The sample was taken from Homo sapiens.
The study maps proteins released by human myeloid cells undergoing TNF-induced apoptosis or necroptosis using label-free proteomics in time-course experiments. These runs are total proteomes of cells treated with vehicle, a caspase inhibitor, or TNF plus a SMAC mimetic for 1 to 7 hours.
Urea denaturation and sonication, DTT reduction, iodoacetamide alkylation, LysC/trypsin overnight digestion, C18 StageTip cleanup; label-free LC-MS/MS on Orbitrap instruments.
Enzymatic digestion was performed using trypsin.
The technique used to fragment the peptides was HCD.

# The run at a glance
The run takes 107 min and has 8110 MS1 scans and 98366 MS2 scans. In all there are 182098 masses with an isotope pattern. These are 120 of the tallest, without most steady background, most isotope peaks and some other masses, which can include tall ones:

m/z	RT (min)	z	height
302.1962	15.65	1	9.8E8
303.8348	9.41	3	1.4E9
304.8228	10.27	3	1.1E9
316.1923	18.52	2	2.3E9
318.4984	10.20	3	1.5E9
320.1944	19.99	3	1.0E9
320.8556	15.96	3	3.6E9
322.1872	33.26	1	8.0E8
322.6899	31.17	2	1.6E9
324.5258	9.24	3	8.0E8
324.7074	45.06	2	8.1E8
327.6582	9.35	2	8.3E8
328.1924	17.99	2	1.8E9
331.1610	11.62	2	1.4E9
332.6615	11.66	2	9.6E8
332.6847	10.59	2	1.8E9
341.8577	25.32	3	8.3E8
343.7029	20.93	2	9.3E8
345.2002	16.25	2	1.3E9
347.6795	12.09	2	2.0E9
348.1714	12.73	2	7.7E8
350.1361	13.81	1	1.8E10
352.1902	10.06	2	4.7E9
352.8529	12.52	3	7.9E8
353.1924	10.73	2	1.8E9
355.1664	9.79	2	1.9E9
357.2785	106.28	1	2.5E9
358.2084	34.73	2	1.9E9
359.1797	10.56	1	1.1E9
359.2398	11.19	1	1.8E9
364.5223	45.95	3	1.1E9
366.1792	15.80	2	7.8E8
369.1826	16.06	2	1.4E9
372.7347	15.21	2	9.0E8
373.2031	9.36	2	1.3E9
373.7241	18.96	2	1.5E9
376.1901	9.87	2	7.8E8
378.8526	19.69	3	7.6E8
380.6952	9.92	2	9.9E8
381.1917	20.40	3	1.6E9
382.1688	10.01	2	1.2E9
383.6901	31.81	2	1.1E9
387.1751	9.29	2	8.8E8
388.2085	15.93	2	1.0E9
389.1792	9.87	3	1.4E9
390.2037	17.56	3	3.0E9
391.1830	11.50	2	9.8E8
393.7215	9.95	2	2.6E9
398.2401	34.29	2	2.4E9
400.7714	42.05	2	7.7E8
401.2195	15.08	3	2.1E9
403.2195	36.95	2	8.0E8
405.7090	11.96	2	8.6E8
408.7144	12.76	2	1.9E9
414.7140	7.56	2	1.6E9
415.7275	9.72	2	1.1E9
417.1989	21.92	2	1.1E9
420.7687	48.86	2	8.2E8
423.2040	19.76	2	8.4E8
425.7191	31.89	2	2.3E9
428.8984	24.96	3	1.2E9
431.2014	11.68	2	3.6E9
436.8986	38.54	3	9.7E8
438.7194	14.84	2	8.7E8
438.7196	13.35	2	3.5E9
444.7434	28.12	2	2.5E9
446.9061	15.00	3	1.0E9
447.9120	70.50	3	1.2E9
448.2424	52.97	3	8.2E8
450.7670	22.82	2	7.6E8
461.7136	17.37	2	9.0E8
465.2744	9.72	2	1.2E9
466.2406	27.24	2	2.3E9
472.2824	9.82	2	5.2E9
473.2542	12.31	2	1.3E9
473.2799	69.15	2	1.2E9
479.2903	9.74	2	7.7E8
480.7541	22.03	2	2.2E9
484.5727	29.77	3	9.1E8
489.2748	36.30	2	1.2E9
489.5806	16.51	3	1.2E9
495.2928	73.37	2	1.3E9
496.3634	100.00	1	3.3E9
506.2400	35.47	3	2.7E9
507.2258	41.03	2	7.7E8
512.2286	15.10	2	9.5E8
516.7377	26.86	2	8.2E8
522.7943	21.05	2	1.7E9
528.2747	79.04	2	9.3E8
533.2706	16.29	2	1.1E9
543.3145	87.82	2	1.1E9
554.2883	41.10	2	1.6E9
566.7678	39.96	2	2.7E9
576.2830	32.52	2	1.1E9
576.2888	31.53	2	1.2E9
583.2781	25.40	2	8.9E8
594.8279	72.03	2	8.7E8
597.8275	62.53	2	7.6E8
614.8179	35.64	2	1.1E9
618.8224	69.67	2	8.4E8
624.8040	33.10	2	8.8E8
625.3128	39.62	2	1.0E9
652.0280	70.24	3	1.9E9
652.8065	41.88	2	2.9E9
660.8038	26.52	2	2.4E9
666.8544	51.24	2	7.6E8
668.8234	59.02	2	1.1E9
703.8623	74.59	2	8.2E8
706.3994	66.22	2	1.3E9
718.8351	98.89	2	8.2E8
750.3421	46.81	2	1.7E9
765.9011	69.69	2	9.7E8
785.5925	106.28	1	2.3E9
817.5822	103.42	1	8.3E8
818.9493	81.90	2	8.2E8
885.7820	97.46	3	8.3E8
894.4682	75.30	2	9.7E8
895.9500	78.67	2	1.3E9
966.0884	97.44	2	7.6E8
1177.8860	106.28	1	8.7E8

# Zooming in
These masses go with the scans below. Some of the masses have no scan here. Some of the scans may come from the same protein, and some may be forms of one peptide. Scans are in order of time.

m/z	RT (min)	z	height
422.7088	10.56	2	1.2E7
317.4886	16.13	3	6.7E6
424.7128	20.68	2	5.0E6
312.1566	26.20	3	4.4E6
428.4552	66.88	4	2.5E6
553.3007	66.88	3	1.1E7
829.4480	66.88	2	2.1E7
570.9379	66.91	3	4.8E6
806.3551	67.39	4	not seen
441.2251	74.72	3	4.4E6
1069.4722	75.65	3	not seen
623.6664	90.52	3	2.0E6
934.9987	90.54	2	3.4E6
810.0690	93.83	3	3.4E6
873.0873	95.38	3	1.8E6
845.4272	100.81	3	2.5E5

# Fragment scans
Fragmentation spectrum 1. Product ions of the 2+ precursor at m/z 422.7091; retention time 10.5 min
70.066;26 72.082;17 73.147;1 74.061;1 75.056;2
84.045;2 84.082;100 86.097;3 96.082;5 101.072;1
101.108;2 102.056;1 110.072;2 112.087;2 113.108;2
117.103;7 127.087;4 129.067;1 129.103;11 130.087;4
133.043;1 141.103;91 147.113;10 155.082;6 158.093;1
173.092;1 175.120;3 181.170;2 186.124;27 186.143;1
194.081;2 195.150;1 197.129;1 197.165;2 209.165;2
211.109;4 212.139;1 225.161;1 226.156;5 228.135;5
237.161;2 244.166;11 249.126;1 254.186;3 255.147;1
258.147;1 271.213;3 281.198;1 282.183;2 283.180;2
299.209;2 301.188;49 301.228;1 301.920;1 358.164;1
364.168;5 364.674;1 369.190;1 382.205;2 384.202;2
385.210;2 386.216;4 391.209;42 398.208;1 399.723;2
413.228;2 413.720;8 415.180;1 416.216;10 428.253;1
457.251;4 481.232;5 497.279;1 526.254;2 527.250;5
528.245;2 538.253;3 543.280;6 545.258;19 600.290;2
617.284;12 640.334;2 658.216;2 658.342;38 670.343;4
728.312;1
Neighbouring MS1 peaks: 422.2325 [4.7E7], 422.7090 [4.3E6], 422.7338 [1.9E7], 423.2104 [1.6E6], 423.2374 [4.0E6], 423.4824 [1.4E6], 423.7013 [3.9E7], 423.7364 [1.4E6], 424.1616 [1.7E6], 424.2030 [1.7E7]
Putative IDs:
1) VQC[Carbamidomethyl]AGGPR [0.90]
From: Serine/threonine-protein phosphatase 6 regulatory subunit 1 (PPP6R1, Q9UPN7)
Fragment annotation:
- 175.120: y1
- 386.216: y4
- 457.251: y5
- 617.284: y6
- 228.135: b2
- 158.093: y1-NH3
- 255.147: y2-NH3
- 369.190: y4-NH3
- 728.312: y7-NH3
- 211.109: b2-NH3
- 70.066: imm(P)
- 72.082: imm(V)
- 84.045: imm(Q-NH3)
- 101.072: imm(Q)
- 112.087: imm(R-NH3)
- 133.043: imm(C(cam))

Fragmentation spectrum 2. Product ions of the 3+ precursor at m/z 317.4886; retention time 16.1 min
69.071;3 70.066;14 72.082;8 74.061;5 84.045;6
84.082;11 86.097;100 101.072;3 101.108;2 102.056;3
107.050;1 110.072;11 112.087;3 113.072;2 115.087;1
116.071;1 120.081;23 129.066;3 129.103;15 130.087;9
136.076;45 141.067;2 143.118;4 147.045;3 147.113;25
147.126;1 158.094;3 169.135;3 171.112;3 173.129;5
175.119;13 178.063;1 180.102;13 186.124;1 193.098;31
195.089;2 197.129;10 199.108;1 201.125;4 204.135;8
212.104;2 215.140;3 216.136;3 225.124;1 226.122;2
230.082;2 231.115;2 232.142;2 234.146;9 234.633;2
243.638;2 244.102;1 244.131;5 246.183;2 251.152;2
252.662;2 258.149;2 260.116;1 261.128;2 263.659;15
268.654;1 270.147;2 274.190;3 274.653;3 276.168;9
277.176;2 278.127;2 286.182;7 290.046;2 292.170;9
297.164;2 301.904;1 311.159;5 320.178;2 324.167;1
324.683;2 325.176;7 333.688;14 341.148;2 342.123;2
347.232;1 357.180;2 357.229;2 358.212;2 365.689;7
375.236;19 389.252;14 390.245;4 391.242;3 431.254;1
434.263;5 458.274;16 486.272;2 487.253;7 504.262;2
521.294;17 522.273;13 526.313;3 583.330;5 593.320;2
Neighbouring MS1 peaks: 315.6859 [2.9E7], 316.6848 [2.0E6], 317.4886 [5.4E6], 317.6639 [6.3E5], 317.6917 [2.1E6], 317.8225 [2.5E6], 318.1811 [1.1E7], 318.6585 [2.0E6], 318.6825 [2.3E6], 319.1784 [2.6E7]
Putative IDs:
1) GYM[Oxidation]GHLTR [0.99]
From: Serine/threonine-protein phosphatase 6 regulatory subunit 1 (PPP6R1, Q9UPN7) (or a close relative)
Fragment annotation:
- 175.119: y1
- 276.168: y2
- 389.252: y3
- 526.313: y4
- 263.659: y4²⁺
- 583.330: y5
- 292.170: y5²⁺
- 365.689: y6²⁺
- 158.094: y1-NH3
- 186.124: y3-H2O²⁺
- 333.688: y6-CH4SO²⁺
- 193.098: a2
- 195.089: GH internal
- 197.129: LT-H2O internal
- 215.140: LT internal
- 251.152: HL internal
- 342.123: M[Oxidation]GH internal
- 74.061: imm(T)
- 86.097: imm(L/I)
- 110.072: imm(H)
- 112.087: imm(R-NH3)
- 136.076: imm(Y)

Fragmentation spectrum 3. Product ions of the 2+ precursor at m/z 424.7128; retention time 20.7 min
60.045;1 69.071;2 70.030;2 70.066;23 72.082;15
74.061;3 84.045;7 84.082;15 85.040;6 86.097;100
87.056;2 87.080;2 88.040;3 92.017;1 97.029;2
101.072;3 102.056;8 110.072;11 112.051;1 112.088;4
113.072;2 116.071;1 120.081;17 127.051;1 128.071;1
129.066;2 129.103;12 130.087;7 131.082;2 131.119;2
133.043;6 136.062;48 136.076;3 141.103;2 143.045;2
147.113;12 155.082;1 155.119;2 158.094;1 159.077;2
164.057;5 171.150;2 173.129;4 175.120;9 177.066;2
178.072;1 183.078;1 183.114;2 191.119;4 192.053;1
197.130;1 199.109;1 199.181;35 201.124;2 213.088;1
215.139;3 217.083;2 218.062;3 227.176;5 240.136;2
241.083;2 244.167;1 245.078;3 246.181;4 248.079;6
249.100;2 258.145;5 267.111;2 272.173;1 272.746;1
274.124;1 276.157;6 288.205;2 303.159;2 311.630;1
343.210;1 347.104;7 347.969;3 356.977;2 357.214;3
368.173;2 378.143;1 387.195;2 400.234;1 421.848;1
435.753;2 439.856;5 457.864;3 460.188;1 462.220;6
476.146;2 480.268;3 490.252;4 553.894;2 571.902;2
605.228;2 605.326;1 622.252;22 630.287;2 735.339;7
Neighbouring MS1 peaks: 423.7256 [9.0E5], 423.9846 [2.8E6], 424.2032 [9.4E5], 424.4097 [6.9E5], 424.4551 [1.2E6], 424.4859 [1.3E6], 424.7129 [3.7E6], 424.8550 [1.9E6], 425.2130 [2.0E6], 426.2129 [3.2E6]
Putative IDs:
1) LLC[Carbamidomethyl]GEEK [0.98]
From: RAB7A-interacting MON1-CCZ1 complex subunit 1 (RIMOC1, A6NDU8)
Fragment annotation:
- 147.113: y1
- 276.157: y2
- 462.220: y4
- 622.252: y5
- 311.630: y5²⁺
- 735.339: y6
- 368.173: y6²⁺
- 227.176: b2
- 129.103: y1-H2O
- 130.087: y1-NH3
- 258.145: y2-H2O
- 605.228: y5-NH3
- 199.181: a2
- 347.104: C[Carbamidomethyl]GE internal
- 460.188: LC[Carbamidomethyl]GE internal
- 476.146: C[Carbamidomethyl]GEE internal
- 84.045: imm(E-H2O)
- 84.082: imm(K-NH3)
- 86.097: imm(L/I)
- 102.056: imm(E)
- 133.043: imm(C(cam))

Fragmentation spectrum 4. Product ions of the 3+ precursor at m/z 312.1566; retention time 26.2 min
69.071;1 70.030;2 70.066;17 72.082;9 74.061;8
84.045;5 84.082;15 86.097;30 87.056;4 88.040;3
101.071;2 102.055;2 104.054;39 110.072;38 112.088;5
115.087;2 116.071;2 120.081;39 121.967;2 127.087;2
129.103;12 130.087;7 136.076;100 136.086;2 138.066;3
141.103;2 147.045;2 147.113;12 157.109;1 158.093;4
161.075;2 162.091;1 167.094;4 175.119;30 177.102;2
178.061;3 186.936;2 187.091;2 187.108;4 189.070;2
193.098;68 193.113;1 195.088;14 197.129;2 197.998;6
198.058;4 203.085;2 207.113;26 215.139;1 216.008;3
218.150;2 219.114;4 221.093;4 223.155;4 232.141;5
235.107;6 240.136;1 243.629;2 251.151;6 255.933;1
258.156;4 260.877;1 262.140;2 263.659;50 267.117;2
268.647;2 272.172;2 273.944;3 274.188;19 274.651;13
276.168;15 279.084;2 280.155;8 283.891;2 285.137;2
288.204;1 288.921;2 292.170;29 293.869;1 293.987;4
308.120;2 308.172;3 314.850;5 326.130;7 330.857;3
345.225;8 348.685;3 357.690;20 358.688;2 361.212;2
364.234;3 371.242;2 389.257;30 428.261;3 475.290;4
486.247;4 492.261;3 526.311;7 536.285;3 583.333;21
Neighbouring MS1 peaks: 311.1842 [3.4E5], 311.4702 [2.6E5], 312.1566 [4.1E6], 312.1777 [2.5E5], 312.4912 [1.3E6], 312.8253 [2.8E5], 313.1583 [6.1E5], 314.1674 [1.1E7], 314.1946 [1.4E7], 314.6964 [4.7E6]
Compared with scan 2, this peptide measures about 16.00 Da lighter. Recurring here: scan 2's y1, y2, y4, y4²⁺, y5 and y5²⁺. Shifted by that mass, divided by the ion's charge: that scan's y6²⁺ to 357.690.
Putative IDs:
1) GYMGHLTR [0.99]
From: Serine/threonine-protein phosphatase 6 regulatory subunit 1 (PPP6R1, Q9UPN7) (or a close relative)
Fragment annotation:
- 175.119: y1
- 276.168: y2
- 526.311: y4
- 263.659: y4²⁺
- 583.333: y5
- 292.170: y5²⁺
- 357.690: y6²⁺
- 221.093: b2
- 157.109: y1-H2O
- 158.093: y1-NH3
- 258.156: y2-H2O
- 371.242: y3-H2O
- 348.685: y6-H2O²⁺
- 203.085: b2-H2O
- 193.098: a2
- 161.075: MG-CO internal
- 167.094: GH-CO internal
- 189.070: MG internal
- 195.088: GH internal
- 197.129: LT-H2O internal
- 215.139: LT internal
- 223.155: HL-CO internal
- 251.151: HL internal
- 308.172: GHL internal
- 326.130: MGH internal
- 74.061: imm(T)
- 86.097: imm(L/I)
- 104.054: imm(M)
- 110.072: imm(H)
- 112.088: imm(R-NH3)
- 136.076: imm(Y)

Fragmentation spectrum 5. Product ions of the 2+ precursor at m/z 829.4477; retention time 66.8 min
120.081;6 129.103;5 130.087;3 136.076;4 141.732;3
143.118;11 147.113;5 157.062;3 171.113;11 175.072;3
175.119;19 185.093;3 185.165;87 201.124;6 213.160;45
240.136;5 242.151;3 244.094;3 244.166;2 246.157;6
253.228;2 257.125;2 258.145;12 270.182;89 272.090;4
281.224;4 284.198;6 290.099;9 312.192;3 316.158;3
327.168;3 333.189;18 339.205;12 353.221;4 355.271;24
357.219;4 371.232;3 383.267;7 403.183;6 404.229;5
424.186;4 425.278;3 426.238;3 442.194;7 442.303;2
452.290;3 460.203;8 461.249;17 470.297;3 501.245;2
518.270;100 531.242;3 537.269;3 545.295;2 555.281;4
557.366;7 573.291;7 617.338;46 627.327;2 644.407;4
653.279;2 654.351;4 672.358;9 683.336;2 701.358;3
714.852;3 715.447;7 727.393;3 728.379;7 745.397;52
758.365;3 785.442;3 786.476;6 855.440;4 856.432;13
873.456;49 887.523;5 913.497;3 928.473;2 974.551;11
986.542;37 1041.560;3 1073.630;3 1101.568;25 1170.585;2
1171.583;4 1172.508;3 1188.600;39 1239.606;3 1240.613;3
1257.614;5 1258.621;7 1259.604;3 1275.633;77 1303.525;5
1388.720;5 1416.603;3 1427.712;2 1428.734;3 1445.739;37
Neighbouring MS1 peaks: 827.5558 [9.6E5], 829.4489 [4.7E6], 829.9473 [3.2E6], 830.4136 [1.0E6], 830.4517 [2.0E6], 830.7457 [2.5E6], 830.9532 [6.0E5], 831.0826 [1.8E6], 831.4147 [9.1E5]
Putative IDs:
1) VIGLSSDLQQVGGASAR [0.99]
From: Eukaryotic translation initiation factor 3 subunit F (EIF3F, O00303)
Fragment annotation:
- 175.119: y1
- 246.157: y2
- 333.189: y3
- 404.229: y4
- 461.249: y5
- 518.270: y6
- 617.338: y7
- 745.397: y8
- 873.456: y9
- 986.542: y10
- 1101.568: y11
- 1188.600: y12
- 1275.633: y13
- 1388.720: y14
- 1445.739: y15
- 213.160: b2
- 270.182: b3
- 383.267: b4
- 470.297: b5
- 672.358: b7
- 785.442: b8
- 913.497: b9
- 1041.560: b10
- 501.245: y6-NH3
- 727.393: y8-H2O
- 855.440: y9-H2O
- 856.432: y9-NH3
- 1170.585: y12-H2O
- 1171.583: y12-NH3
- 1257.614: y13-H2O
- 714.852: y15-NH3²⁺
- 452.290: b5-H2O
- 654.351: b7-H2O
- 185.165: a2
- 355.271: a4
- 442.303: a5
- 143.118: IG-CO internal
- 171.113: IG internal
- 201.124: LS internal
- 240.136: GLS-H2O internal
- 242.151: LQ internal
- 257.125: QQ internal
- 258.145: GLS internal
- 272.090: SSD-H2O internal
- 284.198: IGL internal
- 290.099: SSD internal
- 371.232: IGLS internal
- 403.183: LSSD internal
- 1258.621: y13-H2O 13C
Likely interfering peptide: SSSSSSQPEHSAMLVSTAASPSLIK (3+, m/z 830.41): y1 147.113, b2 175.072, y5 557.366, y8 786.476, y9 887.523, y10 974.551, y11 1073.630, b13 1303.525, b14 1416.603

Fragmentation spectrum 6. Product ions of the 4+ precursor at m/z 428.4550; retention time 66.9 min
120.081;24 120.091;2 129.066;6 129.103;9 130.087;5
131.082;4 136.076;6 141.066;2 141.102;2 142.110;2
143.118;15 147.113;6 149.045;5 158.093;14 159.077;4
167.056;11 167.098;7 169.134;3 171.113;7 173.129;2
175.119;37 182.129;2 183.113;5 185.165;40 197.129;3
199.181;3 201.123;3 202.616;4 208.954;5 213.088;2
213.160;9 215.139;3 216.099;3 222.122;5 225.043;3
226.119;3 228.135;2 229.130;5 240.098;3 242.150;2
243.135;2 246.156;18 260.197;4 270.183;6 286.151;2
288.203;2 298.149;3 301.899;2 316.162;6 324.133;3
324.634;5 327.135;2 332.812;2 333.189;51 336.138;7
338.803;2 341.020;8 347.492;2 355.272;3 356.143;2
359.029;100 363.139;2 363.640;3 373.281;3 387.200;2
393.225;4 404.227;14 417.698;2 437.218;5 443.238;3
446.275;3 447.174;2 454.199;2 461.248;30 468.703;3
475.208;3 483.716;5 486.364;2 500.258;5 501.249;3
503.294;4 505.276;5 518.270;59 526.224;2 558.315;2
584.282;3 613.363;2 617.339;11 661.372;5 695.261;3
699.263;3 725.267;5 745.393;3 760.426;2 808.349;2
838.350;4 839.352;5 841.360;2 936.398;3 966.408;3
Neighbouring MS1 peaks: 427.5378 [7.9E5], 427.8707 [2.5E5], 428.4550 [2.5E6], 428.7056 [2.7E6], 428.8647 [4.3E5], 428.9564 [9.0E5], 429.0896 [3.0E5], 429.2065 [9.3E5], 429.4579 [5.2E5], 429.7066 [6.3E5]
Against scan 5, the neutral mass is about 52.91 Da heavier. The peaks in common include scan 5's y1, y2, y3, y4, y5, y6, y7 and y8. Shifted by that mass: scan 5's b7 to 725.267, b8 to 838.350, b9 to 966.408.
Putative IDs:
1) VIGLSSDLQQVGGASAR and an iron(III) ion in place of three protons (+52.911 Da), position not fixed by the fragments [0.90]
From: Eukaryotic translation initiation factor 3 subunit F (EIF3F, O00303)
Fragment annotation:
- 175.119: y1
- 246.156: y2
- 333.189: y3
- 167.098: y3²⁺
- 404.227: y4
- 202.616: y4²⁺
- 461.248: y5
- 518.270: y6
- 617.339: y7
- 745.393: y8
- 213.160: b2
- 270.183: b3
- 725.267: b7
- 838.350: b8
- 966.408: b9
- 158.093: y1-NH3
- 229.130: y2-NH3
- 316.162: y3-NH3
- 387.200: y4-NH3
- 443.238: y5-H2O
- 222.122: y5-H2O²⁺
- 500.258: y6-H2O
- 185.165: a2
- 129.066: GA internal
- 131.082: AS-CO internal
- 141.066: AS-H2O internal
- 143.118: IG-CO internal
- 159.077: AS internal
- 171.113: IG internal
- 173.129: LS-CO internal
- 183.113: LS-H2O internal
- 201.123: LS internal
- 216.099: GAS internal
- 228.135: QV internal
- 242.150: LQ internal
- 839.352: b8 13C

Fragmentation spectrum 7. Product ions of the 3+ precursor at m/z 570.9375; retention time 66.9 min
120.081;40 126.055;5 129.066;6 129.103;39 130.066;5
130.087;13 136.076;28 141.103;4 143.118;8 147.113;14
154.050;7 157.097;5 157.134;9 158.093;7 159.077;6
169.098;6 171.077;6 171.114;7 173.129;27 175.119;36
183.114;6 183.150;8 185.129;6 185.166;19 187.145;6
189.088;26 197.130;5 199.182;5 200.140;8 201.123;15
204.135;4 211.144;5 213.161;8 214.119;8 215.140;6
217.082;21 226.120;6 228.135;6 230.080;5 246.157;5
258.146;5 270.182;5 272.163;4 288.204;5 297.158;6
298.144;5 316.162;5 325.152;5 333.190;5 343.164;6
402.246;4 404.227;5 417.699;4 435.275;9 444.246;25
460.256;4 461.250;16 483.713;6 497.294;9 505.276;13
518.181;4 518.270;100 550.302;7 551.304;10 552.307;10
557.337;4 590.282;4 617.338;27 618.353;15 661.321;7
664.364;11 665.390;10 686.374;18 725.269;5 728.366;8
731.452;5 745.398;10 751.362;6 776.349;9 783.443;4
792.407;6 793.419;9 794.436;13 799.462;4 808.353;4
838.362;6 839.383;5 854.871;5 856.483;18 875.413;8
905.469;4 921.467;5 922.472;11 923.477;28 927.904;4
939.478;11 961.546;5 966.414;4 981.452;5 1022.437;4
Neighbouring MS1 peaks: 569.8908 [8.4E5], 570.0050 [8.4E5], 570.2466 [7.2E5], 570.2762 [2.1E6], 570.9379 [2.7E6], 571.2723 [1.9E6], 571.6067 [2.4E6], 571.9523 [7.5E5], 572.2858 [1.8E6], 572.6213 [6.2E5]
Same neutral mass as scan 6, in a different charge state and at about the same time. Recurring here: scan 6's y1, y2, y3, y4, y5, y6, y7 and y8.
Putative IDs:
1) VIGLSSDLQQVGGASAR with an iron(III) ion in place of three protons (+52.911 Da) (unlocalised) [0.90]
From: Eukaryotic translation initiation factor 3 subunit F (EIF3F, O00303)
Fragment annotation:
- 175.119: y1
- 246.157: y2
- 333.190: y3
- 404.227: y4
- 461.250: y5
- 518.270: y6
- 617.338: y7
- 745.398: y8
- 213.161: b2
- 270.182: b3
- 557.337: b6
- 725.269: b7
- 838.362: b8
- 966.414: b9
- 158.093: y1-NH3
- 316.162: y3-NH3
- 728.366: y8-NH3
- 185.166: a2
- 214.119: VGG internal
- 258.146: GLS internal

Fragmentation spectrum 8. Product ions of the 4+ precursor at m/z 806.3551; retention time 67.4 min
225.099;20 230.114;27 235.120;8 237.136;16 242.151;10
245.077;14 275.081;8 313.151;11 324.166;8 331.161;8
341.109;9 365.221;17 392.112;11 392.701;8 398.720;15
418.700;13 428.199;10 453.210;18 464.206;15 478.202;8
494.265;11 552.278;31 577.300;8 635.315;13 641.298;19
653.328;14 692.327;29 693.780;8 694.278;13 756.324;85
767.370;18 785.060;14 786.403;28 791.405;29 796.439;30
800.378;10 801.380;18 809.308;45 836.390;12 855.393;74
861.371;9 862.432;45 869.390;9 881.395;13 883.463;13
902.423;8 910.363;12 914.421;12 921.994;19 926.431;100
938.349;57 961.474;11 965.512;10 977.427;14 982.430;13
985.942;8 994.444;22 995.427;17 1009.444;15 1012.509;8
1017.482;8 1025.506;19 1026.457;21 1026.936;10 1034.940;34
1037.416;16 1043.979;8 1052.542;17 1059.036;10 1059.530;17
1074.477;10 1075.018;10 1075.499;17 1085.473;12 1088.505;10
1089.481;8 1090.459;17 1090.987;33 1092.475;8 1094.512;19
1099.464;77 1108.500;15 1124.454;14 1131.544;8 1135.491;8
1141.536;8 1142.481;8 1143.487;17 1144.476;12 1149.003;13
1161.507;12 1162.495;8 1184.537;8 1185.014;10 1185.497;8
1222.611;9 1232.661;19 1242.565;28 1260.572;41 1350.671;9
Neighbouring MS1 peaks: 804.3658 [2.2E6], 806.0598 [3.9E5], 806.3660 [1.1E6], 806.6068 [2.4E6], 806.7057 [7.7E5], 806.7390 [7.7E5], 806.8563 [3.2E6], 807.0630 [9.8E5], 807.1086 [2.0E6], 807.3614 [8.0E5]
Putative IDs:
1) HSVEVTNC[Carbamidomethyl]FSVPHNESEDEVAVDM[Oxidation]EFAK [0.99]
From: Eukaryotic translation initiation factor 3 subunit F (EIF3F, O00303)
Fragment annotation:
- 365.221: y3
- 494.265: y4
- 641.298: y5
- 756.324: y6
- 855.393: y7
- 428.199: y7²⁺
- 926.431: y8
- 1025.506: y9
- 225.099: b2
- 324.166: b3
- 453.210: b4
- 552.278: b5
- 653.328: b6
- 767.370: b7
- 464.206: b8²⁺
- 1074.477: b9
- 1161.507: b10
- 1260.572: b11
- 869.390: b15²⁺
- 977.427: b17²⁺
- 1034.940: b18²⁺
- 1099.464: b19²⁺
- 1149.003: b20²⁺
- 861.371: b23³⁺
- 577.300: y5-CH4SO
- 692.327: y6-CH4SO
- 862.432: y8-CH4SO
- 635.315: b6-H2O
- 910.363: b8-NH3
- 1143.487: b10-H2O
- 1144.476: b10-NH3
- 1242.565: b11-H2O
- 1090.459: b19-H2O²⁺
- 235.120: PH internal
- 245.077: ED internal
- 275.081: NC[Carbamidomethyl] internal
- 392.112: DM[Oxidation]E internal
- 694.278: PHNESE internal

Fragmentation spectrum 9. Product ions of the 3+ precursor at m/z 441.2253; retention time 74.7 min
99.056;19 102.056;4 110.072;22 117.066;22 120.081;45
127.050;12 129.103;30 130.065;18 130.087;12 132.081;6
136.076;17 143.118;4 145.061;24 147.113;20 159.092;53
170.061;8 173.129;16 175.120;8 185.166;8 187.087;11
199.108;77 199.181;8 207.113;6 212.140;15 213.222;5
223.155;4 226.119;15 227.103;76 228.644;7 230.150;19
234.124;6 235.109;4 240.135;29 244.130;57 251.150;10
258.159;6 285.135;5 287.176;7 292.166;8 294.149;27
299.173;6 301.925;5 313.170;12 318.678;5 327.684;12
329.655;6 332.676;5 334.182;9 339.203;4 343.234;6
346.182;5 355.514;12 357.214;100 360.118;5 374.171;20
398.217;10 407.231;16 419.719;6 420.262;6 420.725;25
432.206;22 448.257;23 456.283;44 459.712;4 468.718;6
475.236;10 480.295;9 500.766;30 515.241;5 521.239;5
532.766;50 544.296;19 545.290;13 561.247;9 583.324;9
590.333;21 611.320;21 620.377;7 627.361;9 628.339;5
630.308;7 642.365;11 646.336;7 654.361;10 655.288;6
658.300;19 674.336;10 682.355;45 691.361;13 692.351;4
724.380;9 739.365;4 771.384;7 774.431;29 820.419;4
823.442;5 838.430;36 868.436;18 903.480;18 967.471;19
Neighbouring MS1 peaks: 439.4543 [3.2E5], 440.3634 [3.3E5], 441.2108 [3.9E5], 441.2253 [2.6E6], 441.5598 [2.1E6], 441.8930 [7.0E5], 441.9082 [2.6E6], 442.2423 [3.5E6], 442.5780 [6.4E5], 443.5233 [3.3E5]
Putative IDs:
1) GSIPEFFHIM[Oxidation]K [0.99]
From: L-aminoadipate-semialdehyde dehydrogenase-phosphopantetheinyl transferase (AASDHPPT, Q9NRN7)
Fragment annotation:
- 147.113: y1
- 294.149: y2
- 407.231: y3
- 544.296: y4
- 691.361: y5
- 346.182: y5²⁺
- 838.430: y6
- 419.719: y6²⁺
- 967.471: y7
- 532.766: y8²⁺
- 355.514: y8³⁺
- 145.061: b2
- 129.103: y1-H2O
- 130.087: y1-NH3
- 343.234: y3-CH4SO
- 480.295: y4-CH4SO
- 627.361: y5-CH4SO
- 674.336: y5-NH3
- 774.431: y6-CH4SO
- 903.480: y7-CH4SO
- 475.236: y7-H2O²⁺
- 500.766: y8-CH4SO²⁺
- 127.050: b2-H2O
- 240.135: b3-H2O
- 117.066: a2
- 230.150: a3
- 374.171: PEF internal
- 398.217: FHI internal
- 432.206: FFH internal
- 521.239: PEFF internal
- 545.290: FFHI internal
- 561.247: EFFH internal
- 658.300: PEFFH internal
- 771.384: PEFFHI internal
- 102.056: imm(E)
- 110.072: imm(H)
- 120.081: imm(F)

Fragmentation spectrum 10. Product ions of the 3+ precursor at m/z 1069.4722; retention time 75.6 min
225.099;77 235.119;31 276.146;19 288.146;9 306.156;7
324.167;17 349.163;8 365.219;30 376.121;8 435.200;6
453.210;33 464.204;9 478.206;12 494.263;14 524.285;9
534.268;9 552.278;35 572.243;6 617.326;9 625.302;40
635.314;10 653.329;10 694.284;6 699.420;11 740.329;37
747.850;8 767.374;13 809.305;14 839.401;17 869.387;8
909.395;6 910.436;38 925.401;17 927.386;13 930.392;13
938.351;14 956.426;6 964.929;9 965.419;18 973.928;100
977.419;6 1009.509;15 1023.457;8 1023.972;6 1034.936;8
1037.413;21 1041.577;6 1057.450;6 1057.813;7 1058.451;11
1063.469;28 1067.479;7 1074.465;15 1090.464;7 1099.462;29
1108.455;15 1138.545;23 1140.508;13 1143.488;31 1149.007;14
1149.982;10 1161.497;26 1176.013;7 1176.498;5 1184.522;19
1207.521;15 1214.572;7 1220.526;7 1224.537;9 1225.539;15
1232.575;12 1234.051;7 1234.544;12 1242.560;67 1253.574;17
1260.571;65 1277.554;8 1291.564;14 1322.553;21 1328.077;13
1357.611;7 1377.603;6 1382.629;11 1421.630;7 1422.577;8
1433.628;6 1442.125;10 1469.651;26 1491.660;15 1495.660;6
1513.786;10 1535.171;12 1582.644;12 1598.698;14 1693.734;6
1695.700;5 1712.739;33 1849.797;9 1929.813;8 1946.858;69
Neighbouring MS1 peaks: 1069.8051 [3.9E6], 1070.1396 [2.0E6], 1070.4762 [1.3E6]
Against scan 8, the neutral mass is about 16.00 Da lighter. The peaks in common include that scan's b11, b15²⁺, b17²⁺, b18²⁺, b19²⁺, b20²⁺, y3 and y4. Moved by the same mass: scan 8's y5 to 625.302, y6 to 740.329, y7 to 839.401, y8 to 910.436, y9 to 1009.509.
Putative IDs:
1) HSVEVTNC[Carbamidomethyl]FSVPHNESEDEVAVDMEFAK [0.99]
From: Eukaryotic translation initiation factor 3 subunit F (EIF3F, O00303)
Fragment annotation:
- 365.219: y3
- 494.263: y4
- 625.302: y5
- 740.329: y6
- 839.401: y7
- 910.436: y8
- 1009.509: y9
- 1138.545: y10
- 1253.574: y11
- 1382.629: y12
- 1469.651: y13
- 1598.698: y14
- 1712.739: y15
- 1849.797: y16
- 925.401: y16²⁺
- 1946.858: y17
- 973.928: y17²⁺
- 1023.457: y18²⁺
- 1140.508: y20²⁺
- 1220.526: y21²⁺
- 1277.554: y22²⁺
- 1328.077: y23²⁺
- 1377.603: y24²⁺
- 1442.125: y25²⁺
- 1491.660: y26²⁺
- 1535.171: y27²⁺
- 225.099: b2
- 324.167: b3
- 453.210: b4
- 552.278: b5
- 653.329: b6
- 767.374: b7
- 927.386: b8
- 464.204: b8²⁺
- 1074.465: b9
- 1161.497: b10
- 1260.571: b11
- 1357.611: b12
- 747.850: b13²⁺
- 869.387: b15²⁺
- 977.419: b17²⁺
- 1034.936: b18²⁺
- 1099.462: b19²⁺
- 1149.007: b20²⁺
- 1184.522: b21²⁺
- 1234.051: b22²⁺
- 1291.564: b23²⁺
- 1695.700: y15-NH3
- 1929.813: y17-NH3
- 964.929: y17-H2O²⁺
- 965.419: y17-NH3²⁺
- 1058.451: y19-NH3²⁺
- 1433.628: y25-NH3²⁺
- 306.156: b3-H2O
- 435.200: b4-H2O
- 534.268: b5-H2O
- 635.314: b6-H2O
- 909.395: b8-H2O
- 1057.450: b9-NH3
- 1143.488: b10-H2O
- 572.243: b10-H2O²⁺
- 1242.560: b11-H2O
- 1090.464: b19-H2O²⁺
- 1176.013: b21-NH3²⁺
- 1225.539: b22-NH3²⁺
- 524.285: a5
- 1232.575: a11
- 1063.469: precursor-H2O³⁺
- 235.119: PH internal
- 349.163: PHN internal
- 376.121: DME internal
- 478.206: PHNE internal
- 694.284: PHNESE internal
- 1234.544: b22²⁺ 13C

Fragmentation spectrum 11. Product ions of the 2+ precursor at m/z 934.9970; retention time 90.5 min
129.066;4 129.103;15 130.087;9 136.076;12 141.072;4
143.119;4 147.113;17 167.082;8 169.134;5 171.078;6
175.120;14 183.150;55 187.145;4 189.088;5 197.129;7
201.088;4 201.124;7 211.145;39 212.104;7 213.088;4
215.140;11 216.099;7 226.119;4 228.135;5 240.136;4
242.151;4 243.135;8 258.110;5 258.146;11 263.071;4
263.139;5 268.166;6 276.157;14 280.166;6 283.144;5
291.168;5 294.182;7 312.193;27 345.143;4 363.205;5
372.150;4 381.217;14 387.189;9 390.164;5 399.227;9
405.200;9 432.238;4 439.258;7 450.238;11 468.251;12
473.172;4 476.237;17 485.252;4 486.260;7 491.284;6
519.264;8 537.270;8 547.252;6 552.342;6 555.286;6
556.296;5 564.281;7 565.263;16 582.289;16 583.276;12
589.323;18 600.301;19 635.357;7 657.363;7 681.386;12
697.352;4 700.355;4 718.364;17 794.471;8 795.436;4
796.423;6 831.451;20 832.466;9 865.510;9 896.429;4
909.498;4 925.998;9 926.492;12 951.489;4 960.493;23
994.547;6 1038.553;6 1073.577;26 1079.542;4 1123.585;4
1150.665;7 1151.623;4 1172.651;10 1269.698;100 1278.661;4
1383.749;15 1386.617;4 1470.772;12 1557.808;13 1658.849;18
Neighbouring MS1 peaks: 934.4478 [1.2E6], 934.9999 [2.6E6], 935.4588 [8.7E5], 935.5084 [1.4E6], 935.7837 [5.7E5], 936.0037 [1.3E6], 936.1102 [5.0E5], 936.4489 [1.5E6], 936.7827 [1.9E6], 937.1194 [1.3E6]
Putative IDs:
1) PLTSSNPVLELELAEEK [0.99]
From: Pre-mRNA-splicing factor 18 (PRPF18, Q99633)
Fragment annotation:
- 147.113: y1
- 276.157: y2
- 405.200: y3
- 476.237: y4
- 589.323: y5
- 718.364: y6
- 831.451: y7
- 960.493: y8
- 1073.577: y9
- 1172.651: y10
- 1269.698: y11
- 635.357: y11²⁺
- 1383.749: y12
- 1470.772: y13
- 1557.808: y14
- 1658.849: y15
- 211.145: b2
- 312.193: b3
- 399.227: b4
- 486.260: b5
- 600.301: b6
- 697.352: b7
- 796.423: b8
- 909.498: b9
- 1038.553: b10
- 1151.623: b11
- 129.103: y1-H2O
- 130.087: y1-NH3
- 258.146: y2-H2O
- 387.189: y3-H2O
- 700.355: y6-H2O
- 294.182: b3-H2O
- 381.217: b4-H2O
- 468.251: b5-H2O
- 582.289: b6-H2O
- 583.276: b6-NH3
- 183.150: a2
- 925.998: precursor-H2O²⁺
- 926.492: precursor-NH3²⁺
- 169.134: PV-CO internal
- 171.078: TS-H2O internal
- 187.145: LT-CO internal
- 189.088: TS internal
- 197.129: PV internal
- 201.088: AE internal
- 212.104: NP internal
- 215.140: LT internal
- 243.135: LE internal
- 390.164: TSSN internal
- 439.258: PVLE internal
- 552.342: PVLEL internal
- 681.386: PVLELE internal

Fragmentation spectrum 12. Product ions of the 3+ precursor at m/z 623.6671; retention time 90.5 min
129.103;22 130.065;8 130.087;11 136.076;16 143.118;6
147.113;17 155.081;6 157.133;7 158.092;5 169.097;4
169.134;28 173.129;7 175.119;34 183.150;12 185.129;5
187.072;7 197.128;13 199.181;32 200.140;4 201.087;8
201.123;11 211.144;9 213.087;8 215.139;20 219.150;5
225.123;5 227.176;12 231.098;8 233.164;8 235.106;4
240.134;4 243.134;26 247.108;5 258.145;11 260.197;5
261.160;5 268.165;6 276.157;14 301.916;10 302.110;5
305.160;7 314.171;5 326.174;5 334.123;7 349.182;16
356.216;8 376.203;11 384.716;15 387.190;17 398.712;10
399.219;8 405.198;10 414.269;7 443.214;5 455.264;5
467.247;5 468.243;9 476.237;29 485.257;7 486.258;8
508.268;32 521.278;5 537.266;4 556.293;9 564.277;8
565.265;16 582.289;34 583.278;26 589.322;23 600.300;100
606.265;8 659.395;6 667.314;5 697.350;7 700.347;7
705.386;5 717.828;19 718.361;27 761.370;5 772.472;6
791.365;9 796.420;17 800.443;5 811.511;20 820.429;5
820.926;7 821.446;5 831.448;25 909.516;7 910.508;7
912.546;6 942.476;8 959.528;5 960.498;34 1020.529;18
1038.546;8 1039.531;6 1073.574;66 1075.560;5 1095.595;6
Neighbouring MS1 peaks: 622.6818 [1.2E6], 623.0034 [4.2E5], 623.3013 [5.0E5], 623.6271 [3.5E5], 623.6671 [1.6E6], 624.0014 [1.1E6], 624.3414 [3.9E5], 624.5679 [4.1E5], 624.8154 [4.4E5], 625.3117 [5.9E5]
Same neutral mass as scan 11, at another charge and at about the same time. Shared peaks include scan 11's y2, y3, y4, y5, y6, y7, y8 and y9.
Putative IDs:
1) PLTSSNPVLELELAEEK [0.99]
From: Pre-mRNA-splicing factor 18 (PRPF18, Q99633)
Fragment annotation:
- 147.113: y1
- 276.157: y2
- 405.198: y3
- 476.237: y4
- 589.322: y5
- 718.361: y6
- 831.448: y7
- 960.498: y8
- 1073.574: y9
- 211.144: b2
- 399.219: b4
- 486.258: b5
- 600.300: b6
- 697.350: b7
- 796.420: b8
- 909.516: b9
- 1038.546: b10
- 129.103: y1-H2O
- 130.087: y1-NH3
- 258.145: y2-H2O
- 387.190: y3-H2O
- 700.347: y6-H2O
- 942.476: y8-H2O
- 820.926: y15-H2O²⁺
- 468.243: b5-H2O
- 582.289: b6-H2O
- 583.278: b6-NH3
- 1020.529: b10-H2O
- 183.150: a2
- 157.133: LA-CO internal
- 169.134: PV-CO internal
- 185.129: LA internal
- 197.128: PV internal
- 201.087: AE internal
- 215.139: LT internal
- 225.123: LE-H2O internal
- 243.134: LE internal
- 314.171: ELA internal
- 356.216: LEL internal
- 443.214: ELAE internal

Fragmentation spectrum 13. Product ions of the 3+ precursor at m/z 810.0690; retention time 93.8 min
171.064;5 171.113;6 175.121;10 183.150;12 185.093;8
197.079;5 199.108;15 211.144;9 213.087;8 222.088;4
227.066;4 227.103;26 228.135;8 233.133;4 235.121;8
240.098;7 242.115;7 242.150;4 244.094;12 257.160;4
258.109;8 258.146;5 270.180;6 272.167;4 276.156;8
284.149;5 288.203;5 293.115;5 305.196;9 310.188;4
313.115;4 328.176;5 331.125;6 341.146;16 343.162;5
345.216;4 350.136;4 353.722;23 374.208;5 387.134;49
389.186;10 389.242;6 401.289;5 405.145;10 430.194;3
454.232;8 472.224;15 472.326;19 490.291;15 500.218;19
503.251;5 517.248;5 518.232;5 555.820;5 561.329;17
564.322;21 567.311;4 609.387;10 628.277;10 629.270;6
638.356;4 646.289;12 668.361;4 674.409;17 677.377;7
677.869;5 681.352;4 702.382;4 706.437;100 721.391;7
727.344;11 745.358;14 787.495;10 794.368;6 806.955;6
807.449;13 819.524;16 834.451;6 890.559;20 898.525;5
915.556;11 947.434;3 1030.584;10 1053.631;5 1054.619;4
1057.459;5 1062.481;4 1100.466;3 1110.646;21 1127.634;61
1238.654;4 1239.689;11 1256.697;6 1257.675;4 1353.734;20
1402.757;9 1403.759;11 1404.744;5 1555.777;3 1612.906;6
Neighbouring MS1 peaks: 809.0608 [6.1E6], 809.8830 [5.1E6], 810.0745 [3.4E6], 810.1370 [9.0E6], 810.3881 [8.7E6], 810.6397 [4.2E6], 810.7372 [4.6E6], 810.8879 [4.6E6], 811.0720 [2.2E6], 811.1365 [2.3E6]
Putative IDs:
1) EQM[Oxidation]IQVQDSPEPDQLLATLEK [0.99]
From: Serine/threonine-protein phosphatase 6 regulatory subunit 1 (PPP6R1, Q9UPN7)
Fragment annotation:
- 276.156: y2
- 389.242: y3
- 490.291: y4
- 561.329: y5
- 674.409: y6
- 787.495: y7
- 915.556: y8
- 1030.584: y9
- 1127.634: y10
- 564.322: y10²⁺
- 1353.734: y12
- 677.377: y12²⁺
- 1555.777: y14
- 258.109: b2
- 405.145: b3
- 518.232: b4
- 646.289: b5
- 745.358: b6
- 258.146: y2-H2O
- 898.525: y8-NH3
- 668.361: y12-H2O²⁺
- 240.098: b2-H2O
- 341.146: b3-CH4SO
- 387.134: b3-H2O
- 454.232: b4-CH4SO
- 500.218: b4-H2O
- 628.277: b5-H2O
- 629.270: b5-NH3
- 727.344: b6-H2O
- 1057.459: b9-H2O
- 313.115: QDS-H2O internal
- 331.125: QDS internal
- 343.162: VQD internal
- 389.186: QM[Oxidation]I internal
- 430.194: VQDS internal
- 517.248: QM[Oxidation]IQ internal
- 638.356: PDQLLA internal

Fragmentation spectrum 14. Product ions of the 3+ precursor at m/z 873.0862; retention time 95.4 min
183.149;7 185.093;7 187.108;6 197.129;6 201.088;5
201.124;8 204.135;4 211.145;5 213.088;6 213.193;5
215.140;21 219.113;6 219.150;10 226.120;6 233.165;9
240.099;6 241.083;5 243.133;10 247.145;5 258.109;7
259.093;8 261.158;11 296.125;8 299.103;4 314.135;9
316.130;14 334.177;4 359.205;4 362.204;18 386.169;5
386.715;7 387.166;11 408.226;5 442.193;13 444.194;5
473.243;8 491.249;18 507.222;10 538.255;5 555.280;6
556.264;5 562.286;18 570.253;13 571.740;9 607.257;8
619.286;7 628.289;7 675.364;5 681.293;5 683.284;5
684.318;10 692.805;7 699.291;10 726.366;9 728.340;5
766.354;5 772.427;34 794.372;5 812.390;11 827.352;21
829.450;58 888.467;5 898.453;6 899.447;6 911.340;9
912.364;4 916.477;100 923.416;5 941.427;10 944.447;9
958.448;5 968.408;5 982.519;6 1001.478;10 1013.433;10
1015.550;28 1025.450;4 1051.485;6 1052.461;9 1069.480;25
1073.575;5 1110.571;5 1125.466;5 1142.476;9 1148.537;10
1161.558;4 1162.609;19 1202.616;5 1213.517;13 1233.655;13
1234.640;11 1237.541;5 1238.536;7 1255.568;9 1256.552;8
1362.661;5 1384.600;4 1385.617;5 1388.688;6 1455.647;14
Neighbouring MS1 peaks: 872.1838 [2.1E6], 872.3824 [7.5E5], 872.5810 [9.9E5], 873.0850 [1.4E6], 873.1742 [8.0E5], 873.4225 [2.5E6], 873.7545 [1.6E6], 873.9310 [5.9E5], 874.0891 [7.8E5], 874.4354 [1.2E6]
Putative IDs:
1) ELPSEQQEQWEAFVSGPLAETNK [0.99]
From: Serine/threonine-protein phosphatase 6 regulatory subunit 1 (PPP6R1, Q9UPN7)
Fragment annotation:
- 261.158: y2
- 362.204: y3
- 491.249: y4
- 562.286: y5
- 675.364: y6
- 772.427: y7
- 386.715: y7²⁺
- 829.450: y8
- 916.477: y9
- 1015.550: y10
- 1162.609: y11
- 1233.655: y12
- 243.133: b2
- 556.264: b5
- 684.318: b6
- 812.390: b7
- 941.427: b8
- 1069.480: b9
- 1255.568: b10
- 1384.600: b11
- 1455.647: b12
- 473.243: y4-H2O
- 898.453: y9-H2O
- 899.447: y9-NH3
- 538.255: b5-H2O
- 794.372: b7-H2O
- 923.416: b8-H2O
- 1051.485: b9-H2O
- 1052.461: b9-NH3
- 1237.541: b10-H2O
- 1238.536: b10-NH3
- 215.140: a2
- 183.149: LP-CO internal
- 185.093: PS internal
- 187.108: VS internal
- 201.088: EA internal
- 211.145: LP internal
- 219.113: AF internal
- 219.150: FV-CO internal
- 240.099: EQ-H2O internal
- 247.145: FV internal
- 258.109: EQ internal
- 296.125: PSE-H2O internal
- 314.135: PSE internal
- 316.130: WE internal
- 334.177: FVS internal
- 386.169: EQQ internal
- 387.166: WEA internal
- 442.193: PSEQ internal
- 570.253: PSEQQ internal

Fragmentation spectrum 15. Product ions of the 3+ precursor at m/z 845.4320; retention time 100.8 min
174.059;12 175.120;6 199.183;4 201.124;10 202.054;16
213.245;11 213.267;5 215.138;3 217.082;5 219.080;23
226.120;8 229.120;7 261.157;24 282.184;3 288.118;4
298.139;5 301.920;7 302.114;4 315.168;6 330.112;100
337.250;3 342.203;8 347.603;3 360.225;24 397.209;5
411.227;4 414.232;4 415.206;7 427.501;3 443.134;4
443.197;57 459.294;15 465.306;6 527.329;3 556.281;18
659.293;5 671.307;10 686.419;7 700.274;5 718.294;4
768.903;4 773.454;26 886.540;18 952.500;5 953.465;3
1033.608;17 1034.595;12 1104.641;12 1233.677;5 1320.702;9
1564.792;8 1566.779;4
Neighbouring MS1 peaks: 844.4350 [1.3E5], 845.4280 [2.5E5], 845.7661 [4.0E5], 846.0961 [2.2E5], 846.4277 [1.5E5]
Putative IDs:
1) M[Oxidation]AQ[Ammonia-loss]LLDLSVDESEAFLSNLVVNK [0.75]
2) something else [0.25]
From: 26S proteasome non-ATPase regulatory subunit 12 (PSMD12, O00232), if the peptide is right
Fragment annotation:
- 261.157: y2
- 360.225: y3
- 459.294: y4
- 686.419: y6
- 773.454: y7
- 886.540: y8
- 1033.608: y9
- 1104.641: y10
- 1233.677: y11
- 1564.792: y14
- 219.080: b2
- 330.112: b3
- 443.197: b4
- 556.281: b5
- 671.307: b6
- 953.465: b9-NH3
- 302.114: a3
- 201.124: LS internal
- 217.082: ES internal
- 229.120: LD internal
- 288.118: SEA internal
- 315.168: LSN internal
- 342.203: LLD internal

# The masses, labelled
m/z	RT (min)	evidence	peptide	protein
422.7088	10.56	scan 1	VQC[Carbamidomethyl]AGGPR	PPP6R1
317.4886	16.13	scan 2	GYM[Oxidation]GHLTR	PPP6R1 (or a close relative)
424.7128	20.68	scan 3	LLC[Carbamidomethyl]GEEK	RIMOC1
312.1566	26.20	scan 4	GYMGHLTR	PPP6R1 (or a close relative)
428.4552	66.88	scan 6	VIGLSSDLQQVGGASAR + an iron(III) ion in place of three protons (+52.911 Da) (site open)	EIF3F
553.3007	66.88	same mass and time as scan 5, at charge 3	VIGLSSDLQQVGGASAR	EIF3F
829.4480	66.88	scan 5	VIGLSSDLQQVGGASAR	EIF3F
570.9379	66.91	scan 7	VIGLSSDLQQVGGASAR plus an iron(III) ion in place of three protons (+52.911 Da), site not determined	EIF3F
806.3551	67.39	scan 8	HSVEVTNC[Carbamidomethyl]FSVPHNESEDEVAVDM[Oxidation]EFAK	EIF3F
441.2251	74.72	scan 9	GSIPEFFHIM[Oxidation]K	AASDHPPT
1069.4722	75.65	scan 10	HSVEVTNC[Carbamidomethyl]FSVPHNESEDEVAVDMEFAK	EIF3F
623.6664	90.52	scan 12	PLTSSNPVLELELAEEK	PRPF18
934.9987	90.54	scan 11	PLTSSNPVLELELAEEK	PRPF18
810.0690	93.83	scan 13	EQM[Oxidation]IQVQDSPEPDQLLATLEK	PPP6R1
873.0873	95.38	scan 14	ELPSEQQEQWEAFVSGPLAETNK	PPP6R1
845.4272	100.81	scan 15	M[Oxidation]AQ[Ammonia-loss]LLDLSVDESEAFLSNLVVNK (uncertain)	PSMD12, if the peptide is right

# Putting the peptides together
- Scans 1, 2, 4, 13 and 14: 4 peptides of Serine/threonine-protein phosphatase 6 regulatory subunit 1 (PPP6R1, Q9UPN7). These scans cover residues 224-244, 453-460, 462-469 and 493-515 of its 881 residues. 1 of the peptides could also come from a close relative.
- Scans 5, 6, 7, 8 and 10: 2 peptides of Eukaryotic translation initiation factor 3 subunit F (EIF3F, O00303). These scans cover residues 127-154 and 262-278 of its 357 residues.